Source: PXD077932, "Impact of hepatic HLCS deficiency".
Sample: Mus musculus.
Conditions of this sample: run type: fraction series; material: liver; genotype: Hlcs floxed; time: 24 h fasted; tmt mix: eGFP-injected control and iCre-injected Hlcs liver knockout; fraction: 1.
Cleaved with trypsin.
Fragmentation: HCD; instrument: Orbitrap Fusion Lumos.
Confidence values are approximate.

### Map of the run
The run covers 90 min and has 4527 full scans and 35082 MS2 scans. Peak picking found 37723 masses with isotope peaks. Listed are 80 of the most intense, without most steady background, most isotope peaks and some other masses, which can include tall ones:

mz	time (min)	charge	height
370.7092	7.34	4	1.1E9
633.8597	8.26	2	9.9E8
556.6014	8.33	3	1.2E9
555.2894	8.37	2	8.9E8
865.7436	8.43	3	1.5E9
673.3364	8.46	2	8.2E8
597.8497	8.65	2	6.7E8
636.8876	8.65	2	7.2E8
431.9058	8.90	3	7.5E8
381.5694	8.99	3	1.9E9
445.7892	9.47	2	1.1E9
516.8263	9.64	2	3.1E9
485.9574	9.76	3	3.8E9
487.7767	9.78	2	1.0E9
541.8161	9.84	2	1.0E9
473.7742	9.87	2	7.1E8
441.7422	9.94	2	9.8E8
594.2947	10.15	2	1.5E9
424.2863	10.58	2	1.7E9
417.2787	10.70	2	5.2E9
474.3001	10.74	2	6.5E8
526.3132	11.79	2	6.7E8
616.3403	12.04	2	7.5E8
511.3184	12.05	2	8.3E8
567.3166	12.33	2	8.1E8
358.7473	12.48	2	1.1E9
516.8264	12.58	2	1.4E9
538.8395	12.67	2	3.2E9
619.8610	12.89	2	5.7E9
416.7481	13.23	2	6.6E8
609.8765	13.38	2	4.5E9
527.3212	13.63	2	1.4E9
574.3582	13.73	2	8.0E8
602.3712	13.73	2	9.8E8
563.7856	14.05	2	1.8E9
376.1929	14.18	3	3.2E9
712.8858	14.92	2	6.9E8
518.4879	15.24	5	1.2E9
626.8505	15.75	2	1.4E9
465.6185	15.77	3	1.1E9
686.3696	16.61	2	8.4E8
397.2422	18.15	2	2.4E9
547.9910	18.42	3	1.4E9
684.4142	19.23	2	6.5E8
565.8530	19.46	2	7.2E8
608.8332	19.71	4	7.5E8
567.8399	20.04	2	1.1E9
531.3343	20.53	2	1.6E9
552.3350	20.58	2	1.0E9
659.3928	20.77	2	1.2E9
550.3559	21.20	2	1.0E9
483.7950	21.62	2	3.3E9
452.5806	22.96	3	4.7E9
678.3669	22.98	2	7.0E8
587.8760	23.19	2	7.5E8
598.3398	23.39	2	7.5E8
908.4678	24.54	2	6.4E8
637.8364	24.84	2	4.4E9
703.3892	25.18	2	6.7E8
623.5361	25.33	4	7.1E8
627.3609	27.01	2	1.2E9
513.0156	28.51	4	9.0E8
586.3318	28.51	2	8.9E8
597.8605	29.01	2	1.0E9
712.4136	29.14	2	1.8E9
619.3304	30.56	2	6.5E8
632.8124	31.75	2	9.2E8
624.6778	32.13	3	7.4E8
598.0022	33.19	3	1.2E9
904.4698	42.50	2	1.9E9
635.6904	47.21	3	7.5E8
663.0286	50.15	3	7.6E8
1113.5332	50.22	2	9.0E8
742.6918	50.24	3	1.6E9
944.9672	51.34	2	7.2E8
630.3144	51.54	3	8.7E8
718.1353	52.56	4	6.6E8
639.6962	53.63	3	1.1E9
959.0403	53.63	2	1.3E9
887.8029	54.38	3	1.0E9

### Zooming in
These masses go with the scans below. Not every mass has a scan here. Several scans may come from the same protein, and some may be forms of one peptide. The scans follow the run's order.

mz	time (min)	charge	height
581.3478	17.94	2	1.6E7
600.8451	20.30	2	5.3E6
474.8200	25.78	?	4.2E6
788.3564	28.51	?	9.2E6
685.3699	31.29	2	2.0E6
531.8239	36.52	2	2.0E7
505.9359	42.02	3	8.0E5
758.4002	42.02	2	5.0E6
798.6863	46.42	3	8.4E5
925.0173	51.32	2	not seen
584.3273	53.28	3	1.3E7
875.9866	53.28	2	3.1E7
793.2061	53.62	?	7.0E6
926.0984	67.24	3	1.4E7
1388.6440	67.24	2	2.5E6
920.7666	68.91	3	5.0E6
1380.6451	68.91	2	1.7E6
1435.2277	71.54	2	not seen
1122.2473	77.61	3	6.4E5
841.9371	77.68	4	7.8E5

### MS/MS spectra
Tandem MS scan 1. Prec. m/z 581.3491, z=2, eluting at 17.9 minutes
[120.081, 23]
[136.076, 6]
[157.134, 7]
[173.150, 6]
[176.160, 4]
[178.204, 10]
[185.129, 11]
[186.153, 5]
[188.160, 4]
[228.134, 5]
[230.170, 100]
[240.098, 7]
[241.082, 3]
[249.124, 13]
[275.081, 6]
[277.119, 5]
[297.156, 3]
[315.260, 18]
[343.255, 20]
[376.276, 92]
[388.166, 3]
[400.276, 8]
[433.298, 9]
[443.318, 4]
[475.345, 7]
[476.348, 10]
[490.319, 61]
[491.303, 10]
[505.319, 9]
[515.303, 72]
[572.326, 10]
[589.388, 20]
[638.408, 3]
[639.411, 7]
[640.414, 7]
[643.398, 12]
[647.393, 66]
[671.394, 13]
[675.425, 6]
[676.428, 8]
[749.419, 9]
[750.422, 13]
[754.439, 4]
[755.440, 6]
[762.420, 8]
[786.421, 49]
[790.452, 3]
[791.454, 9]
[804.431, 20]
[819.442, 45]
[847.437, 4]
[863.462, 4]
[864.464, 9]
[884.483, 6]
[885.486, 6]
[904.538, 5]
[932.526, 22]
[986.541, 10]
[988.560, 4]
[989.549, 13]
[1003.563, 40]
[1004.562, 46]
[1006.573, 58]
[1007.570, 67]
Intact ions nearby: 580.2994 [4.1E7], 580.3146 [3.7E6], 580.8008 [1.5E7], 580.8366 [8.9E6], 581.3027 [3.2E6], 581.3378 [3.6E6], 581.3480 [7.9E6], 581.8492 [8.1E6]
Hits:
1) (tmt)-LGDGVDK(tmt) | 99%
Protein: Cytochrome c oxidase assembly factor 7 (Coa7, Q921H9)
Annotated peaks: 230.170 tag ion, 376.276 y1, 515.303 b3, 647.393 y4, 786.421 b6, 819.442 y6, 343.255 b1, 315.260 a1, 671.394 b5, 643.398 a5, 491.303 y2, 572.326 b4, 400.276 b2, 762.420 y5

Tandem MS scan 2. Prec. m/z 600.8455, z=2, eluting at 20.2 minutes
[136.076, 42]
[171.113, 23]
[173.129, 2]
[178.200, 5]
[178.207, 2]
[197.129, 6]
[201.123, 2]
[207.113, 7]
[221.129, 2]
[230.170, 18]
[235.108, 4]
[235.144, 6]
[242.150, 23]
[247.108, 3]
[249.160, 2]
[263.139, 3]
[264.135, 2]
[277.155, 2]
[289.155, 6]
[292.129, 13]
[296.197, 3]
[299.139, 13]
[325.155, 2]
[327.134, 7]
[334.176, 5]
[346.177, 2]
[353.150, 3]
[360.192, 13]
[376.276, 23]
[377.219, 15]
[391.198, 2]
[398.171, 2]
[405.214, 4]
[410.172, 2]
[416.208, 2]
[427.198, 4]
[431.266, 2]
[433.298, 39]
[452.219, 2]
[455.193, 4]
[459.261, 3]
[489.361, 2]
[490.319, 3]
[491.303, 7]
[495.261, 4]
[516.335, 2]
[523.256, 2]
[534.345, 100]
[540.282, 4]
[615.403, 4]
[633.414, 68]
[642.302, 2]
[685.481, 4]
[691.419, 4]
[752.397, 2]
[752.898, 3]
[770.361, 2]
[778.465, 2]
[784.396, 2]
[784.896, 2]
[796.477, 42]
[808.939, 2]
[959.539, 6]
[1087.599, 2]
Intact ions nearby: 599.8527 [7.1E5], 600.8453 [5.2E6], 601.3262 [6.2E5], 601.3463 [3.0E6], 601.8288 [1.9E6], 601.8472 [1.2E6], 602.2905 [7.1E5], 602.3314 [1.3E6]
Hits:
1) LGAYYVTGK(tmt) | 99%
Protein: Cytochrome c oxidase assembly factor 7 (Coa7, Q921H9)
Annotated peaks: 534.345 y3, 633.414 y4, 136.076 Y immonium, 796.477 y5, 433.298 y2, 242.150 b3, 376.276 y1, 171.113 b2, 230.170 tag ion, 377.219 a4, 292.129 GAY internal, 299.139 YY-CO internal, 327.134 YY internal, 207.113 AY-CO internal, 235.144 YV-CO internal, 959.539 y6, 235.108 AY internal, 405.214 b4, 455.193 GAYY internal, 615.403 y4-H2O, 263.139 YV internal, 201.123 VT internal, 778.465 y5-H2O, 516.335 y3-H2O, 173.129 VT-CO internal, 398.171 AYY internal, 1087.599 y8

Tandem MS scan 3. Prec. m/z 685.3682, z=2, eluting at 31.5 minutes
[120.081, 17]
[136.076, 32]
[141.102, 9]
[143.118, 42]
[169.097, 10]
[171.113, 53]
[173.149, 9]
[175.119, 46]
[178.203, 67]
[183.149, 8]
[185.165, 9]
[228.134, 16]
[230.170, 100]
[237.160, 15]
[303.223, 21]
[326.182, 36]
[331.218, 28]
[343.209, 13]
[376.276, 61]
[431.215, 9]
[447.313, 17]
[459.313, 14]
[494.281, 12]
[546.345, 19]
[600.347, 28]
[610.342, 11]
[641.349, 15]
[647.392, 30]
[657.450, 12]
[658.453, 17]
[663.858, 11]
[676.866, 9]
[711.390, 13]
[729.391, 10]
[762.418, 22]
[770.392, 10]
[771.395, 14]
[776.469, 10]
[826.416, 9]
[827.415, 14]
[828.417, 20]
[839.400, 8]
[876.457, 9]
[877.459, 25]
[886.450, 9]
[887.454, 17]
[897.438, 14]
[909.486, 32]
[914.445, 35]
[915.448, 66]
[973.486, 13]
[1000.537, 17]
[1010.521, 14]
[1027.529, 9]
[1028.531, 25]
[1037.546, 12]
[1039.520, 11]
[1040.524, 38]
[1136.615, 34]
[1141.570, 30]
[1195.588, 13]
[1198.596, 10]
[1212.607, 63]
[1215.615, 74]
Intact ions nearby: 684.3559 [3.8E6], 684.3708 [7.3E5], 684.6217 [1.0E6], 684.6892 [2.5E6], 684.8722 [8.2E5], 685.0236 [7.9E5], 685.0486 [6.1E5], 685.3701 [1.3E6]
Hits:
1) (tmt)-TYFQ(deam)GSLPAR | 99%
Protein: 2-iminobutanoate/2-iminopropanoate deaminase (Rida, P52760)
Annotated peaks: 230.170 tag ion, 175.119 y1, 326.182 y3-NH3, 914.445 b6, 136.076 Y immonium, 600.347 y6, 331.218 b1, 303.223 a1, 120.081 F immonium, 641.349 b3, 827.415 b5, 343.209 y3, 494.281 b2, 1039.520 y9, 770.392 b4, 729.391 y7, 876.457 y8, 886.450 a6, 1027.529 b7

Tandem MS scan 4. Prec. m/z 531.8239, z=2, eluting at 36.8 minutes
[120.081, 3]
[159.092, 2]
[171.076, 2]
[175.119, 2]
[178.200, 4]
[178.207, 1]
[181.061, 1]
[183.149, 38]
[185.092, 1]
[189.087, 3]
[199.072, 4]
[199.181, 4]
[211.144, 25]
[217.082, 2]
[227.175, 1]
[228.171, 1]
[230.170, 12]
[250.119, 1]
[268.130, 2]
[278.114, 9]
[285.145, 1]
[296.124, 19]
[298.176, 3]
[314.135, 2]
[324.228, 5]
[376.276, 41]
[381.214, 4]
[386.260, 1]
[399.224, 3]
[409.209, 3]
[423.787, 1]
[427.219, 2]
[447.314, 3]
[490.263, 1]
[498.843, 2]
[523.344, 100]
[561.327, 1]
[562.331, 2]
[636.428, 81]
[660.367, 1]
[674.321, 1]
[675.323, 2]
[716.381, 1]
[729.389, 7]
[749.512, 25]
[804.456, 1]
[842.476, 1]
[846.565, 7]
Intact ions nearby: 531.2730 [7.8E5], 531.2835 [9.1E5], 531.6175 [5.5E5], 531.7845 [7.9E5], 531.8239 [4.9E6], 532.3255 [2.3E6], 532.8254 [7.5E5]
Hits:
1) ESPLLFK(tmt) | 98%
Protein: Moesin (Msn, P26041)
Annotated peaks: 523.344 y2, 636.428 y3, 376.276 y1, 183.149 PL-CO internal, 211.144 PL internal, 749.512 y4, 296.124 b3-H2O, 230.170 tag ion, 846.565 y5, 324.228 PLL internal, 199.072 b2-H2O, 199.181 LL-CO internal, 409.209 b4-H2O, 298.176 SPL internal, 120.081 F immonium, 399.224 a4, 189.087 a2, 217.082 b2, 427.219 b4, 314.135 b3, 227.175 LL internal, 185.092 SP internal, 423.787 y5 2+

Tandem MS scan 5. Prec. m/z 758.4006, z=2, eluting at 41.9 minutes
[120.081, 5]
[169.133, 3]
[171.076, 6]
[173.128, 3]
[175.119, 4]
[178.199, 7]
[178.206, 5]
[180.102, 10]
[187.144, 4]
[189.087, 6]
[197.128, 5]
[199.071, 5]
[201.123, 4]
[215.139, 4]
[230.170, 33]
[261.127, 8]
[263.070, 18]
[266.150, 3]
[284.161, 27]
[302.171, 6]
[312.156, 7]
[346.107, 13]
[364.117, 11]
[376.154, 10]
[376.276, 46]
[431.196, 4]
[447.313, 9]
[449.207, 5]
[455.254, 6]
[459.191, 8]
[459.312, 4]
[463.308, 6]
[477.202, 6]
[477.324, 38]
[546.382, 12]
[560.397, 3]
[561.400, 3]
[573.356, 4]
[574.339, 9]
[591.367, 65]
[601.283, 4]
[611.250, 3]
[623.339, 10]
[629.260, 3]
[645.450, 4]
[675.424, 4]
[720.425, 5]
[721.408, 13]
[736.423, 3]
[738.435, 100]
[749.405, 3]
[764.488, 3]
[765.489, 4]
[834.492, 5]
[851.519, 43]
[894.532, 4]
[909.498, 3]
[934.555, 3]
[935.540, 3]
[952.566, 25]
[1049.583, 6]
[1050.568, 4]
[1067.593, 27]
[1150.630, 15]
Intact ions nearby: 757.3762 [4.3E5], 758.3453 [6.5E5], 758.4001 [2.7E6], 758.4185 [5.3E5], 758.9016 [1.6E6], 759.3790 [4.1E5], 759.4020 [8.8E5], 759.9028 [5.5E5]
Hits:
1) STLM(ox)DTLFNTK(tmt) | 99%
Protein: Septin-11 (Septin11, Q8C1B7) (or a close relative)
Annotated peaks: 738.435 y4, 591.367 y3, 376.276 y1, 851.519 y5, 477.324 y2, 230.170 tag ion, 1067.593 y7, 284.161 b3-H2O, 952.566 y6, 263.070 M(ox)D internal, 1150.630 y8-CH4SO, 346.107 M(ox)DT-H2O internal, 721.408 y4-NH3, 364.117 M(ox)DT internal, 376.154 LM(ox)D internal, 574.339 y3-NH3, 261.127 LM(ox) internal, 171.076 b2-H2O, 1049.583 y7-H2O, 302.171 b3, 189.087 b2, 477.202 TLM(ox)D internal, 120.081 F immonium, 449.207 b4, 720.425 y4-H2O, 834.492 y5-NH3, 197.128 TL-H2O internal, 573.356 y3-H2O, 431.196 b4-H2O, 1050.568 y7-NH3, 187.144 TL-CO internal, 215.139 TL internal, 601.283 b6-CH4SO, 459.312 y2-H2O, 935.540 y6-NH3, 934.555 y6-H2O

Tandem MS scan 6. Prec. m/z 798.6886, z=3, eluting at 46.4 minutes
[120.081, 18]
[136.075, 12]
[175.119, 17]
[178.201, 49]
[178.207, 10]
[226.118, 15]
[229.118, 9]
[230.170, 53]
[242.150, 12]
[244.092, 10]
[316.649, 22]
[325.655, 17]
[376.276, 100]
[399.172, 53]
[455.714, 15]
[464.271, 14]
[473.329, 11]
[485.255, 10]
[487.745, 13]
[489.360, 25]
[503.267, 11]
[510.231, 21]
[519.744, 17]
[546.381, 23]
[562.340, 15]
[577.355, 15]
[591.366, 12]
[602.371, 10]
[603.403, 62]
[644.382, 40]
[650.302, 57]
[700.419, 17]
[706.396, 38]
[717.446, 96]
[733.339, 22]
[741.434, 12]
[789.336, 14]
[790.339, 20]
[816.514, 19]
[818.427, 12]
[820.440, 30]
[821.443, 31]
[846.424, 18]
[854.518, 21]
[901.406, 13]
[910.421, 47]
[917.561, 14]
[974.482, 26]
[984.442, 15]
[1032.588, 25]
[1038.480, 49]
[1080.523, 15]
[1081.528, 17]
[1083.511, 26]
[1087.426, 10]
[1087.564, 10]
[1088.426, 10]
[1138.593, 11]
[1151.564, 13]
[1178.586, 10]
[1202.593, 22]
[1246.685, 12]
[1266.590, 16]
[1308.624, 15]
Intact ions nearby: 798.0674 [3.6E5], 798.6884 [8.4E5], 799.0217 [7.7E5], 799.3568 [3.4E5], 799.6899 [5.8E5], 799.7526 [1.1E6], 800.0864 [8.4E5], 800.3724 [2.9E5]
Hits:
1) (tmt)-SFLENMEVEC(cam)HYQC(cam)YR | 90%
Protein: Cytochrome c oxidase assembly factor 7 (Coa7, Q921H9)
Annotated peaks: 230.170 tag ion, 706.396 b4, 821.443 b5 isotope, 820.440 b5, 120.081 F immonium, 1081.528 b7 isotope, 175.119 y1, 577.355 b3, 1080.523 b7, 1308.624 b9, 789.336 y5, 464.271 b2, 136.075 Y immonium

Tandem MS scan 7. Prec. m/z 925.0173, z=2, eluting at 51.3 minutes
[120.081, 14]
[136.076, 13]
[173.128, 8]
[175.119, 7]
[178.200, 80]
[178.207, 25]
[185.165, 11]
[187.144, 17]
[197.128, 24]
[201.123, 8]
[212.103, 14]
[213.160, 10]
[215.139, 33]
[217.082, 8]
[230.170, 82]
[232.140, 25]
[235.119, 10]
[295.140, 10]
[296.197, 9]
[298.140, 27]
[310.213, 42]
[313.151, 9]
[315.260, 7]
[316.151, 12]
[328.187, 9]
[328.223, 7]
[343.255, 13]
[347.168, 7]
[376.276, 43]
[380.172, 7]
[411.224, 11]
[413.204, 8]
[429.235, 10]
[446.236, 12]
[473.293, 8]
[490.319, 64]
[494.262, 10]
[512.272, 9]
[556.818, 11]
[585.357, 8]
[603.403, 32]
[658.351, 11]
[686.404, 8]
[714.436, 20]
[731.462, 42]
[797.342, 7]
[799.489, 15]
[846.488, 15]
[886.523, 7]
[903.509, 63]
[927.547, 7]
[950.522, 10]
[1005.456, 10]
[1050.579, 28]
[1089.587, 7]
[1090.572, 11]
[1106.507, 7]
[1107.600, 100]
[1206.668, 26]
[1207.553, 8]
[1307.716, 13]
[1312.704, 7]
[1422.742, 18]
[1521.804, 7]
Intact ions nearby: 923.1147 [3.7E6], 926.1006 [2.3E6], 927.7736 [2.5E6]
Hits:
1) LTIVDTVGFGDQINK(tmt) | 99%
Protein: Septin-11 (Septin11, Q8C1B7)
Annotated peaks: 1107.600 y8, 230.170 tag ion, 490.319 y2, 903.509 y6, 376.276 y1, 310.213 b3-H2O, 731.462 y4, 215.139 b2, 603.403 y3, 1050.579 y7, 298.140 VDT-H2O internal, 1206.668 y9, 197.128 b2-H2O, 714.436 y4-NH3, 1422.742 y11, 187.144 a2, 846.488 y5, 120.081 F immonium, 1307.716 y10, 316.151 VDT internal, 1090.572 y8-NH3, 185.165 IV-CO internal, 429.235 TIVD internal, 213.160 IV internal, 328.187 IVD internal, 173.128 TV-CO internal, 217.082 DT internal, 201.123 TV internal, 473.293 y2-NH3, 1521.804 y12, 1089.587 y8-H2O, 328.223 b3

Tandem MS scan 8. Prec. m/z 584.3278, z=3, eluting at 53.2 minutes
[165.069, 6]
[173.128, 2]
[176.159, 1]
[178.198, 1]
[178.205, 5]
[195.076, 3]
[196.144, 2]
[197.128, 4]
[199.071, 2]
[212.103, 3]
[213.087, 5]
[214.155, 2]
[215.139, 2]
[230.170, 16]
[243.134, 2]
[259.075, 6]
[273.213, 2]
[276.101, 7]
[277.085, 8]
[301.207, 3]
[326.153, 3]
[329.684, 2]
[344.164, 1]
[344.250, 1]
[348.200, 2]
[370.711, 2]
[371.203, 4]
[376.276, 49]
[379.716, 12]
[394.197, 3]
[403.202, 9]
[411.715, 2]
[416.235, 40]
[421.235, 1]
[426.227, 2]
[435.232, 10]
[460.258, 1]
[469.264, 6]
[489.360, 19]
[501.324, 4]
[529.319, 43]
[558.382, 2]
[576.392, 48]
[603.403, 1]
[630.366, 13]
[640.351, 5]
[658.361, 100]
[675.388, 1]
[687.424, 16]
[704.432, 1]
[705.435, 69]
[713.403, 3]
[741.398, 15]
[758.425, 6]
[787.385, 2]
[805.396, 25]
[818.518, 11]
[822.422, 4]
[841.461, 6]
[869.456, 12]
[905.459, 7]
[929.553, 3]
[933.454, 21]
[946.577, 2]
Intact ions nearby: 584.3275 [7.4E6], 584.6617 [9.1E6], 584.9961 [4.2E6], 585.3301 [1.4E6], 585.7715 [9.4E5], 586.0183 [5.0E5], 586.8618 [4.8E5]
Hits:
1) (tmt)-ADLEM(ox)QIESLK(tmt) | 99%
Protein: Keratin, type I cytoskeletal 14 (KRT14, P02533, Homo sapiens) (or a close relative), a common contaminant
Annotated peaks: 658.361 b4, 705.435 y4, 376.276 y1, 576.392 y3, 529.319 b3, 416.235 b2, 805.396 b5, 933.454 b6, 489.360 y2, 230.170 tag ion, 687.424 y4-H2O, 741.398 b5-CH4SO, 630.366 a4, 869.456 b6-CH4SO, 818.518 y5, 277.085 EM(ox) internal, 905.459 a6, 276.101 M(ox)Q internal, 259.075 EM(ox)-H2O internal, 640.351 b4-H2O, 501.324 a3, 301.207 b1, 929.553 y6-NH3, 243.134 LE internal, 215.139 LE-CO internal, 558.382 y3-H2O, 787.385 b5-H2O, 946.577 y6, 273.213 a1

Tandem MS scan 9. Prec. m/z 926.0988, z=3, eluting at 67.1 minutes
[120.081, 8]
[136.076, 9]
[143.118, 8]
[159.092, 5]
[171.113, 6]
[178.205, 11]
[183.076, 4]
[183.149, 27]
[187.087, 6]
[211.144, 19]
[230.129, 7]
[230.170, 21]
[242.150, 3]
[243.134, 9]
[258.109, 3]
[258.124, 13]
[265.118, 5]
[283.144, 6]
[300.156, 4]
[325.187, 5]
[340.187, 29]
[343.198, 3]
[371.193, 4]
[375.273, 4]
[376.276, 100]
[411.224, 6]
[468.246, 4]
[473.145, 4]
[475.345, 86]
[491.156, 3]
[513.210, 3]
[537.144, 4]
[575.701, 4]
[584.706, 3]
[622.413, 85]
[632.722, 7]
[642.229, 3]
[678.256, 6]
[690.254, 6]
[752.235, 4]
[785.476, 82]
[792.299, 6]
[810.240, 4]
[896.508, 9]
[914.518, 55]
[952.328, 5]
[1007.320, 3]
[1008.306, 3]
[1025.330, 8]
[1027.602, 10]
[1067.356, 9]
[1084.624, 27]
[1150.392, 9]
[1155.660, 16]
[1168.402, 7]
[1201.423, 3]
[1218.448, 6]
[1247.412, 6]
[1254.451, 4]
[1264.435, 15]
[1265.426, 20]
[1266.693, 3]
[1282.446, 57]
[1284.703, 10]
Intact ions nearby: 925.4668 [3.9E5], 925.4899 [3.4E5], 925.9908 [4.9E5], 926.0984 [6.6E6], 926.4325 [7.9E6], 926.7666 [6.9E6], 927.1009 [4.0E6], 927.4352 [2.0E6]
Hits:
1) AWGSEM(ox)NC(cam)DTNPLEAGLEYFVK(tmt) | 99%
Protein: Dimethylglycine dehydrogenase, mitochondrial (Dmgdh, Q9DBT9)
Annotated peaks: 376.276 y1, 475.345 y2, 622.413 y3, 785.476 y4, 1282.446 b11, 914.518 y5, 340.187 PLE internal, 1084.624 y7, 183.149 PL-CO internal, 230.170 tag ion, 1265.426 b11-NH3, 211.144 PL internal, 1155.660 y8, 1264.435 b11-H2O, 258.124 b2, 1027.602 y6, 1284.703 y9, 1067.356 b9, 136.076 Y immonium, 243.134 LE internal, 896.508 y5-H2O, 1150.392 b10-H2O, 120.081 F immonium, 143.118 GL-CO internal, 230.129 a2, 1168.402 b10, 678.256 b6, 411.224 PLEA internal, 171.113 GL internal, 792.299 b7, 1218.448 b11-CH4SO, 952.328 b8, 325.187 NPL internal, 159.092 W immonium, 537.144 M(ox)NC(cam)D internal, 468.246 PLEAG internal, 371.193 LEAG internal, 300.156 GLE internal, 1254.451 a11, 242.150 AGL internal, 258.109 EAG internal, 1266.693 y9-H2O, 491.156 NC(cam)DT internal, 513.210 b5-H2O

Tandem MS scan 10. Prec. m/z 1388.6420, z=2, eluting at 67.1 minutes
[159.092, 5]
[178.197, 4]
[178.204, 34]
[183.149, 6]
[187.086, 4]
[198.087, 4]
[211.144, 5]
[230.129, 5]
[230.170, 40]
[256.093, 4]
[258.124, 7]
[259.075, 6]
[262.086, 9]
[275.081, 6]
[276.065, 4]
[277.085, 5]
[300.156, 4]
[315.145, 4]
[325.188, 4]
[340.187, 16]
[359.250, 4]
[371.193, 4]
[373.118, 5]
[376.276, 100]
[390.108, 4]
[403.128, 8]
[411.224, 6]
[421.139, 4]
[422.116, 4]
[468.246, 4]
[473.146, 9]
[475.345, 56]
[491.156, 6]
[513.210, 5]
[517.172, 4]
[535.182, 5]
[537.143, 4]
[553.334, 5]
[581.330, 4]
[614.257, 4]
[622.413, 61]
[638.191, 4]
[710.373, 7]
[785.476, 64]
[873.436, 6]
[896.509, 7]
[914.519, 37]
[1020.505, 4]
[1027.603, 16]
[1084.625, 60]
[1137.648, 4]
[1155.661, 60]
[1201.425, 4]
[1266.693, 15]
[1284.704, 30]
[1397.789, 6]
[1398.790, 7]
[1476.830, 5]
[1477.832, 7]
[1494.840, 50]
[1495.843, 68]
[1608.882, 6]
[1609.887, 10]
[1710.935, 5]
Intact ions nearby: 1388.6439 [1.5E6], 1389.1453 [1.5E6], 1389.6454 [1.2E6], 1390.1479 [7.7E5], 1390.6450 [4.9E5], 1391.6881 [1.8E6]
The same neutral mass as scan 9, in a different charge state and at about the same time. Shared peaks include that scan's y2, y3, y4, y5, y6, y7, y8 and y9.
Hits:
1) AWGSEM(ox)NC(cam)DTNPLEAGLEYFVK(tmt) | 99%
Protein: Dimethylglycine dehydrogenase, mitochondrial (Dmgdh, Q9DBT9)
Annotated peaks: 376.276 y1, 1495.843 y11 isotope, 785.476 y4, 622.413 y3, 1155.661 y8, 1084.625 y7, 475.345 y2, 1494.840 y11, 230.170 tag ion, 914.519 y5, 1284.704 y9, 1027.603 y6, 340.187 PLE internal, 1266.693 y9-H2O, 1609.887 y12 isotope, 262.086 M(ox)N internal, 1398.790 y10 isotope, 258.124 b2, 896.509 y5-H2O, 1477.832 y11-H2O isotope, 275.081 NC(cam) internal, 1397.789 y10, 411.224 PLEA internal, 491.156 NC(cam)DT internal, 183.149 PL-CO internal, 1608.882 y12, 259.075 EM(ox)-H2O internal, 277.085 EM(ox) internal, 159.092 W immonium, 211.144 PL internal, 1476.830 y11-H2O, 513.210 b5-H2O, 230.129 a2, 421.139 GSEM(ox) internal, 581.330 PLEAGL internal, 276.065 C(cam)D internal, 614.257 b6-CH4SO, 537.143 M(ox)NC(cam)D internal, 390.108 NC(cam)D internal, 359.250 y1-NH3, 371.193 LEAG internal, 300.156 GLE internal, 468.246 PLEAG internal, 1137.648 y8-H2O, 422.116 M(ox)NC(cam) internal, 325.188 NPL internal, 315.145 b3

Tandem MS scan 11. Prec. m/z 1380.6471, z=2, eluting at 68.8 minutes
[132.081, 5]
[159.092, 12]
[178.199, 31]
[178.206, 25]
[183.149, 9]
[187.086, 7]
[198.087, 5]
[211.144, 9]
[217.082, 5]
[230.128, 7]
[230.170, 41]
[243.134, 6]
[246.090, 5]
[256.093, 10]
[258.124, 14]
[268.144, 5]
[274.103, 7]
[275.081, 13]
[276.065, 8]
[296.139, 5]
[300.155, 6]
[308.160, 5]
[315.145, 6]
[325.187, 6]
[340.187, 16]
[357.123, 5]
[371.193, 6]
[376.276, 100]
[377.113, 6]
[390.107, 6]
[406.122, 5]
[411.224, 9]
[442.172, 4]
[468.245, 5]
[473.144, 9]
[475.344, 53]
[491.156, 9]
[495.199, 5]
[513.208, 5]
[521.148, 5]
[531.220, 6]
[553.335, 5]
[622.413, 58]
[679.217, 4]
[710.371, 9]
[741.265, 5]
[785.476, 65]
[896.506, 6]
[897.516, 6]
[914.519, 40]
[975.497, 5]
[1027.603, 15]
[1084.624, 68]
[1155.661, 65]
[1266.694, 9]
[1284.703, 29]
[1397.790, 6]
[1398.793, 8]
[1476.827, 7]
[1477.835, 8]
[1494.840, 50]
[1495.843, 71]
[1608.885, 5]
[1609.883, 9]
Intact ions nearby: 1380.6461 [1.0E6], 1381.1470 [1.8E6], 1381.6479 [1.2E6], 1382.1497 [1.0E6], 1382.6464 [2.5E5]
Relative to scan 10, this peptide measures about 15.99 Da lighter. The peaks in common include scan 10's y5, y6, y7, y8, y9, y10, y11 and y12.
Hits:
1) AWGSEMNC(cam)DTNPLEAGLEYFVK(tmt) | 99%
Protein: Dimethylglycine dehydrogenase, mitochondrial (Dmgdh, Q9DBT9)
Annotated peaks: 376.276 y1, 1495.843 y11 isotope, 1084.624 y7, 1155.661 y8, 785.476 y4, 622.413 y3, 475.344 y2, 1494.840 y11, 230.170 tag ion, 914.519 y5, 1284.703 y9, 340.187 PLE internal, 1027.603 y6, 258.124 b2, 275.081 NC(cam) internal, 159.092 W immonium, 256.093 GSE-H2O internal, 1266.694 y9-H2O, 211.144 PL internal, 411.224 PLEA internal, 1609.883 y12 isotope, 491.156 NC(cam)DT internal, 183.149 PL-CO internal, 1398.793 y10 isotope, 1477.835 y11-H2O isotope, 276.065 C(cam)D internal, 230.128 a2, 1476.827 y11-H2O, 274.103 GSE internal, 325.187 NPL internal, 1397.790 y10, 377.113 C(cam)DT internal, 371.193 LEAG internal, 243.134 LE internal, 897.516 y5-H2O isotope, 531.220 b5, 300.155 GLE internal, 390.107 NC(cam)D internal, 896.506 y5-H2O, 315.145 b3, 217.082 SE internal, 406.122 MNC(cam) internal, 513.208 b5-H2O, 246.090 MN internal, 468.245 PLEAG internal, 521.148 MNC(cam)D internal, 1608.885 y12

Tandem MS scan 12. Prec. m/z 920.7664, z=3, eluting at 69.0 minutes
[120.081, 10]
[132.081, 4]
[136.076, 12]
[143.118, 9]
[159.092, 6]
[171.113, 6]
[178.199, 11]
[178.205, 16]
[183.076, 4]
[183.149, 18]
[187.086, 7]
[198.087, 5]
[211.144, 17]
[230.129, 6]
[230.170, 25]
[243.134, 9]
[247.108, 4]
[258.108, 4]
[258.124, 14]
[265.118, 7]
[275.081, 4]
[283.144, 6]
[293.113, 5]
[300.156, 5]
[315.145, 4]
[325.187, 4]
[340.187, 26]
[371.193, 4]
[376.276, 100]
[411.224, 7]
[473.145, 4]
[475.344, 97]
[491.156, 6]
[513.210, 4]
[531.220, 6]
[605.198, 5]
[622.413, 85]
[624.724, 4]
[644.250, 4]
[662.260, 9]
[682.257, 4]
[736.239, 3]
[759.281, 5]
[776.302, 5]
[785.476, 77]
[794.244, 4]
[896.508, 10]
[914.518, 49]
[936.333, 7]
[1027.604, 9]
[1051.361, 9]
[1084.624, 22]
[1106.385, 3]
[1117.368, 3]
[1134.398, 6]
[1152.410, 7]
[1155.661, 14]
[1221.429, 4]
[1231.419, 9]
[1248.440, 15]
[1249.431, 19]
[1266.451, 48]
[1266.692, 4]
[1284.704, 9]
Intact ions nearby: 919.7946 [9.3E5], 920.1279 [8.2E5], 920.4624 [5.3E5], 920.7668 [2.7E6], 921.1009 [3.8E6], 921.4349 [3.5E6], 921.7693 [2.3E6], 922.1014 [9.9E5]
The same neutral mass as scan 11, in a different charge state and at about the same time. The peaks in common include scan 11's y2, y3, y4, y5, y6, y7, y8 and y9.
Hits:
1) AWGSEMNC(cam)DTNPLEAGLEYFVK(tmt) | 99%
Protein: Dimethylglycine dehydrogenase, mitochondrial (Dmgdh, Q9DBT9)
Annotated peaks: 376.276 y1, 475.344 y2, 622.413 y3, 785.476 y4, 914.518 y5, 1266.451 b11, 340.187 PLE internal, 230.170 tag ion, 1084.624 y7, 1249.431 b11-NH3, 183.149 PL-CO internal, 211.144 PL internal, 1248.440 b11-H2O, 258.124 b2, 1155.661 y8, 136.076 Y immonium, 896.508 y5-H2O, 120.081 F immonium, 1284.704 y9, 143.118 GL-CO internal, 243.134 LE internal, 1027.604 y6, 1051.361 b9, 662.260 b6, 936.333 b8, 1152.410 b10, 265.118 EY-CO internal, 411.224 PLEA internal, 230.129 a2, 1134.398 b10-H2O, 531.220 b5, 159.092 W immonium, 491.156 NC(cam)DT internal, 171.113 GL internal, 293.113 EY internal, 300.156 GLE internal, 776.302 b7, 759.281 b7-NH3, 644.250 b6-H2O, 371.193 LEAG internal, 1266.692 y9-H2O, 315.145 b3, 325.187 NPL internal, 275.081 NC(cam) internal, 513.210 b5-H2O, 258.108 EAG internal

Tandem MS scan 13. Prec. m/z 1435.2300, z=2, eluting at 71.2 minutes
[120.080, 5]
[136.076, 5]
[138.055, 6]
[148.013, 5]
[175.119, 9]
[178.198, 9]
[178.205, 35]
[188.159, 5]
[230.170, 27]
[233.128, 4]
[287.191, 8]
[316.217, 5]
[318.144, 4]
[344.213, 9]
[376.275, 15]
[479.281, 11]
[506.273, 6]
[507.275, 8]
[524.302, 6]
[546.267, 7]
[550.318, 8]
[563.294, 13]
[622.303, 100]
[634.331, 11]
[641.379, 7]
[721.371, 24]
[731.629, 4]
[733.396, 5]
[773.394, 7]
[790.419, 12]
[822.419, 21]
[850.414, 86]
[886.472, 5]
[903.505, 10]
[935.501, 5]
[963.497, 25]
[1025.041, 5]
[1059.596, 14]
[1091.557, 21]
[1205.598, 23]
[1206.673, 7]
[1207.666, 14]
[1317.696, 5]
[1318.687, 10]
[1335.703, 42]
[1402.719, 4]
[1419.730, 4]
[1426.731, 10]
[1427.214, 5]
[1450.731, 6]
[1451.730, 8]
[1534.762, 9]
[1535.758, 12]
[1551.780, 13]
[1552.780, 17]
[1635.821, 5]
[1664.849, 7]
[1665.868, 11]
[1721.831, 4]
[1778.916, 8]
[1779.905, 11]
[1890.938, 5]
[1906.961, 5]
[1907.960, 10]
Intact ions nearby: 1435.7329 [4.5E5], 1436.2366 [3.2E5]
Hits:
1) (tmt)-GGYDVEIQNITDEFGVLGVAGPYAR | 99%
Protein: Dimethylglycine dehydrogenase, mitochondrial (Dmgdh, Q9DBT9)
Annotated peaks: 622.303 b4, 850.414 b6, 1335.703 y13, 230.170 tag ion, 963.497 b7, 721.371 b5, 1205.598 b9, 1091.557 b8, 822.419 a6, 1552.780 y15 isotope, 1059.596 y11, 563.294 y5, 1551.780 y15, 1535.758 b12 isotope, 790.419 y8, 479.281 a3, 634.331 y6, 1779.905 y17 isotope, 1318.687 b10, 1907.960 y18 isotope, 903.505 y9, 344.213 b2, 175.119 y1, 1534.762 b12, 507.275 b3, 1451.730 y14 isotope, 287.191 b1, 1778.916 y17, 773.394 y8-NH3, 1206.673 y12, 1664.849 y16, 546.267 y5-NH3, 1450.731 y14, 506.273 y4, 136.076 Y immonium, 935.501 a7, 1906.961 y18, 120.080 F immonium, 1317.696 y13-H2O, 733.396 y7, 886.472 y9-NH3, 316.217 a2, 318.144 GPY internal, 1419.730 b11

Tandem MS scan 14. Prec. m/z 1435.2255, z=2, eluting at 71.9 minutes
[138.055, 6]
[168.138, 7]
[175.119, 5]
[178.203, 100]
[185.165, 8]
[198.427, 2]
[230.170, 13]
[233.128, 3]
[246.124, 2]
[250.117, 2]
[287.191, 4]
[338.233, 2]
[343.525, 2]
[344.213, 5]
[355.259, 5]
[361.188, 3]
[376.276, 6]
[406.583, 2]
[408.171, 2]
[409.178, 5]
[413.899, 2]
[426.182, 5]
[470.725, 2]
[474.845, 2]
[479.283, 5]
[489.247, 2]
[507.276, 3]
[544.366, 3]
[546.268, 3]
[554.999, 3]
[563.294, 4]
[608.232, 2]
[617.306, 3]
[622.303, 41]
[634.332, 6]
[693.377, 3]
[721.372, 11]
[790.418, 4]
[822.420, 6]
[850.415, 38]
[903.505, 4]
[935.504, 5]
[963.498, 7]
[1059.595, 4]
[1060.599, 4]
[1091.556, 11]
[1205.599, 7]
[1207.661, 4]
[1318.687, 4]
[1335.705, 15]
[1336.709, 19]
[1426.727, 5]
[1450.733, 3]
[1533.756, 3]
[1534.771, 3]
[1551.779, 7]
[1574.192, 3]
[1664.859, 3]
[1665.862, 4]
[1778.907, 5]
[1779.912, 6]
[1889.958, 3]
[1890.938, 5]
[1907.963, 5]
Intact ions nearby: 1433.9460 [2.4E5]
The same precursor as scan 13. The peaks in common include that scan's y8, y9, y11, y13, y14, y15, y16 and y17.
Hits:
1) (tmt)-GGYDVEIQNITDEFGVLGVAGPYAR | 99%
Protein: Dimethylglycine dehydrogenase, mitochondrial (Dmgdh, Q9DBT9)
Annotated peaks: 622.303 b4, 850.415 b6, 1336.709 y13 isotope, 1335.705 y13, 230.170 tag ion, 721.372 b5, 1091.556 b8, 963.498 b7, 1551.779 y15, 1205.599 b9, 634.332 y6, 1779.912 y17 isotope, 822.420 a6, 175.119 y1, 935.504 a7, 344.213 b2, 1426.727 prec-NH3 2+, 1778.907 y17, 479.283 a3, 1318.687 b10, 790.418 y8, 1060.599 y11 isotope, 563.294 y5, 903.505 y9, 1665.862 y16 isotope, 1059.595 y11, 287.191 b1, 1450.733 y14, 617.306 y6-NH3, 1664.859 y16, 1534.771 b12, 546.268 y5-NH3, 507.276 b3, 1533.756 y15-H2O, 693.377 a5, 489.247 y4-NH3

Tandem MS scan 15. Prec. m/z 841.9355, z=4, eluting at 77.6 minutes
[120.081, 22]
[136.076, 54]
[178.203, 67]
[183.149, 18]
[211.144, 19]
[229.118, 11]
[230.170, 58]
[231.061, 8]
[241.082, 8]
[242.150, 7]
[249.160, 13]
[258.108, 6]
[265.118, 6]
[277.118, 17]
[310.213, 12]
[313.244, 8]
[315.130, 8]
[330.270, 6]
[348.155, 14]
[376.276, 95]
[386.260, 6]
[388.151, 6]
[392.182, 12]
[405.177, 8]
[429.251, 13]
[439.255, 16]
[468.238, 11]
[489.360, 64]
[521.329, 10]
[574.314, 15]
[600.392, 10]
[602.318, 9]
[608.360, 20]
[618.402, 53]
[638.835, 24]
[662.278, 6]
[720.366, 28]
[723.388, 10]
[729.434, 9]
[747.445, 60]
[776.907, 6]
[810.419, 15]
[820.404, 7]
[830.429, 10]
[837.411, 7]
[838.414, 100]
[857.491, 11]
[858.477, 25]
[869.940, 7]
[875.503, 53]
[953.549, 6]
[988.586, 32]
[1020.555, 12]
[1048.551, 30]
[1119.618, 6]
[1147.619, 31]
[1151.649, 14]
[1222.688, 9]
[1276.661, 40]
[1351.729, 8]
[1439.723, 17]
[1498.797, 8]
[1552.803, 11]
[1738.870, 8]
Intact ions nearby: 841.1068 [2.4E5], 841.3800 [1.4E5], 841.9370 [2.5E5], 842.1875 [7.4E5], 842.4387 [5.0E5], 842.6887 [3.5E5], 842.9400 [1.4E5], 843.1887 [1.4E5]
Hits:
1) DDSYK(tmt)PIVEYIDAQFEAYLQEELK(tmt) | 99%
Protein: Septin-11 (Septin11, Q8C1B7)
Annotated peaks: 838.414 b5, 376.276 y1, 489.360 y2, 747.445 y4, 230.170 tag ion, 136.076 Y immonium, 618.402 y3, 875.503 y5, 1276.661 b9, 988.586 y6, 1147.619 b8, 1048.551 b7, 720.366 b10 2+, 858.477 y5-NH3, 638.835 b9 2+, 120.081 F immonium, 608.360 SYK(tmt) internal, 211.144 PI internal, 183.149 PI-CO internal, 277.118 FE internal, 1439.723 b10, 439.255 PIVE internal, 574.314 b8 2+, 810.419 a5, 348.155 FEA internal, 1151.649 y7, 429.251 y5-H2O 2+, 1020.555 a7, 310.213 PIV internal, 392.182 VEY internal, 468.238 b6 2+, 1552.803 b11, 229.118 VE internal, 857.491 y5-H2O, 723.388 DSYK(tmt) internal, 521.329 YK(tmt) internal, 600.392 y3-H2O, 1222.688 y8, 602.318 PIVEY internal, 729.434 y4-H2O, 1498.797 y10, 1738.870 b13, 231.061 b2, 315.130 DAQ internal, 405.177 QFE internal, 1351.729 y9, 820.404 b5-H2O, 869.940 b13 2+, 242.150 LQ internal, 1119.618 a8, 776.907 b11 2+, 258.108 QE internal

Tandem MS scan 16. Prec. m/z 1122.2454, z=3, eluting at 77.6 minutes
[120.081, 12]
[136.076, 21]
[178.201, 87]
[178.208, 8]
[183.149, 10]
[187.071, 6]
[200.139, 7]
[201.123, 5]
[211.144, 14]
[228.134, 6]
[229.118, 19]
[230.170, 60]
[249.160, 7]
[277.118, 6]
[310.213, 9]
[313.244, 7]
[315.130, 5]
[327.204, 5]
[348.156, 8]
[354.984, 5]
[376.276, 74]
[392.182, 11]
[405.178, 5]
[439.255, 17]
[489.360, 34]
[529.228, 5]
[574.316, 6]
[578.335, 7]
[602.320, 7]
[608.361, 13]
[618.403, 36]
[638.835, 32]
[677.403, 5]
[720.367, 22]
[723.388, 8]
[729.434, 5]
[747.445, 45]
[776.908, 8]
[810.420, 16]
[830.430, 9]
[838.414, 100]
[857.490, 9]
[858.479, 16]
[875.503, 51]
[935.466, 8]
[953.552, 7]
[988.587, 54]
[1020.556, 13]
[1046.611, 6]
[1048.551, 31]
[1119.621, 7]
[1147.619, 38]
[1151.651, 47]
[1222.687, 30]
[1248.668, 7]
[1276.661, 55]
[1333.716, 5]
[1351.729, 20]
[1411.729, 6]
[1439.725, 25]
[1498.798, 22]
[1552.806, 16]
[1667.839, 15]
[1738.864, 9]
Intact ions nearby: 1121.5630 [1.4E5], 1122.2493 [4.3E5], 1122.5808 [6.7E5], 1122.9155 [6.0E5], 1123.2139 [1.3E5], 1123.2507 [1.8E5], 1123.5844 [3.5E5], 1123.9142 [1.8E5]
Same neutral mass as scan 15, at another charge and at about the same time. Shared peaks include scan 15's y3, y4, y5, y6, y7, y8, y9 and y10.
Hits:
1) DDSYK(tmt)PIVEYIDAQFEAYLQEELK(tmt) | 99%
Protein: Septin-11 (Septin11, Q8C1B7)
Annotated peaks: 838.414 b5, 376.276 y1, 230.170 tag ion, 1276.661 b9, 988.587 y6, 875.503 y5, 1151.651 y7, 747.445 y4, 1147.619 b8, 618.403 y3, 489.360 y2, 638.835 b9 2+, 1048.551 b7, 1222.687 y8, 1439.725 b10, 1498.798 y10, 720.367 b10 2+, 136.076 Y immonium, 1351.729 y9, 229.118 VE internal, 439.255 PIVE internal, 810.420 a5, 858.479 y5-NH3, 1552.806 b11, 1667.839 b12, 211.144 PI internal, 1020.556 a7, 608.361 SYK(tmt) internal, 120.081 F immonium, 392.182 VEY internal, 183.149 PI-CO internal, 310.213 PIV internal, 857.490 y5-H2O, 1738.864 b13, 776.908 b11 2+, 723.388 DSYK(tmt) internal, 935.466 b6, 348.156 FEA internal, 602.320 PIVEY internal, 1248.668 a9, 1119.621 a8, 187.071 DA internal, 277.118 FE internal, 1411.729 a10, 574.316 b8 2+, 315.130 DAQ internal, 201.123 VE-CO internal, 1333.716 y9-H2O, 405.178 QFE internal, 729.434 y4-H2O

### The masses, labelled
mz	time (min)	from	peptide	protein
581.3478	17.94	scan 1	(tmt)-LGDGVDK(tmt)	Coa7
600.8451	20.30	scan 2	LGAYYVTGK(tmt)	Coa7
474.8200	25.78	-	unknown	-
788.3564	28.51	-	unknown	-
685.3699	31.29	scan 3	(tmt)-TYFQ(deam)GSLPAR	Rida
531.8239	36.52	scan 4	ESPLLFK(tmt)	Msn
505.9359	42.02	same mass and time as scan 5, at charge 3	STLM(ox)DTLFNTK(tmt)	Septin11 (or a close relative)
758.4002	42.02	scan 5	STLM(ox)DTLFNTK(tmt)	Septin11 (or a close relative)
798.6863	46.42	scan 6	(tmt)-SFLENMEVEC(cam)HYQC(cam)YR	Coa7
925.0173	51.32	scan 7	LTIVDTVGFGDQINK(tmt)	Septin11
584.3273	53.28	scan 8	(tmt)-ADLEM(ox)QIESLK(tmt)	KRT14 of Homo sapiens (or a close relative), a contaminant
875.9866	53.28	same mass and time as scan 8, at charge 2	(tmt)-ADLEM(ox)QIESLK(tmt)	KRT14 of Homo sapiens (or a close relative), a contaminant
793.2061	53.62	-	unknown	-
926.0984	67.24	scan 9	AWGSEM(ox)NC(cam)DTNPLEAGLEYFVK(tmt)	Dmgdh
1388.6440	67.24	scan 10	AWGSEM(ox)NC(cam)DTNPLEAGLEYFVK(tmt)	Dmgdh
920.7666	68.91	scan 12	AWGSEMNC(cam)DTNPLEAGLEYFVK(tmt)	Dmgdh
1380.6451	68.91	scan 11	AWGSEMNC(cam)DTNPLEAGLEYFVK(tmt)	Dmgdh
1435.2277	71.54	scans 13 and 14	(tmt)-GGYDVEIQNITDEFGVLGVAGPYAR	Dmgdh
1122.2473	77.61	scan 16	DDSYK(tmt)PIVEYIDAQFEAYLQEELK(tmt)	Septin11
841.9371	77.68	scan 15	DDSYK(tmt)PIVEYIDAQFEAYLQEELK(tmt)	Septin11

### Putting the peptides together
- Scans 1, 2 and 6: 3 peptides of Cytochrome c oxidase assembly factor 7 (Coa7, Q921H9). These scans cover residues 15-30, 74-82 and 196-202 of its 231 residues.
- Scans 5, 7, 15 and 16: 3 peptides of Septin-11 (Septin11, Q8C1B7). These scans cover residues 55-65 and 96-134 of its 431 residues. 1 of the peptides could also come from a close relative.
- Scans 9, 10, 11, 12, 13 and 14: 2 peptides of Dimethylglycine dehydrogenase, mitochondrial (Dmgdh, Q9DBT9). These scans cover residues 607-631 and 719-740 of its 869 residues.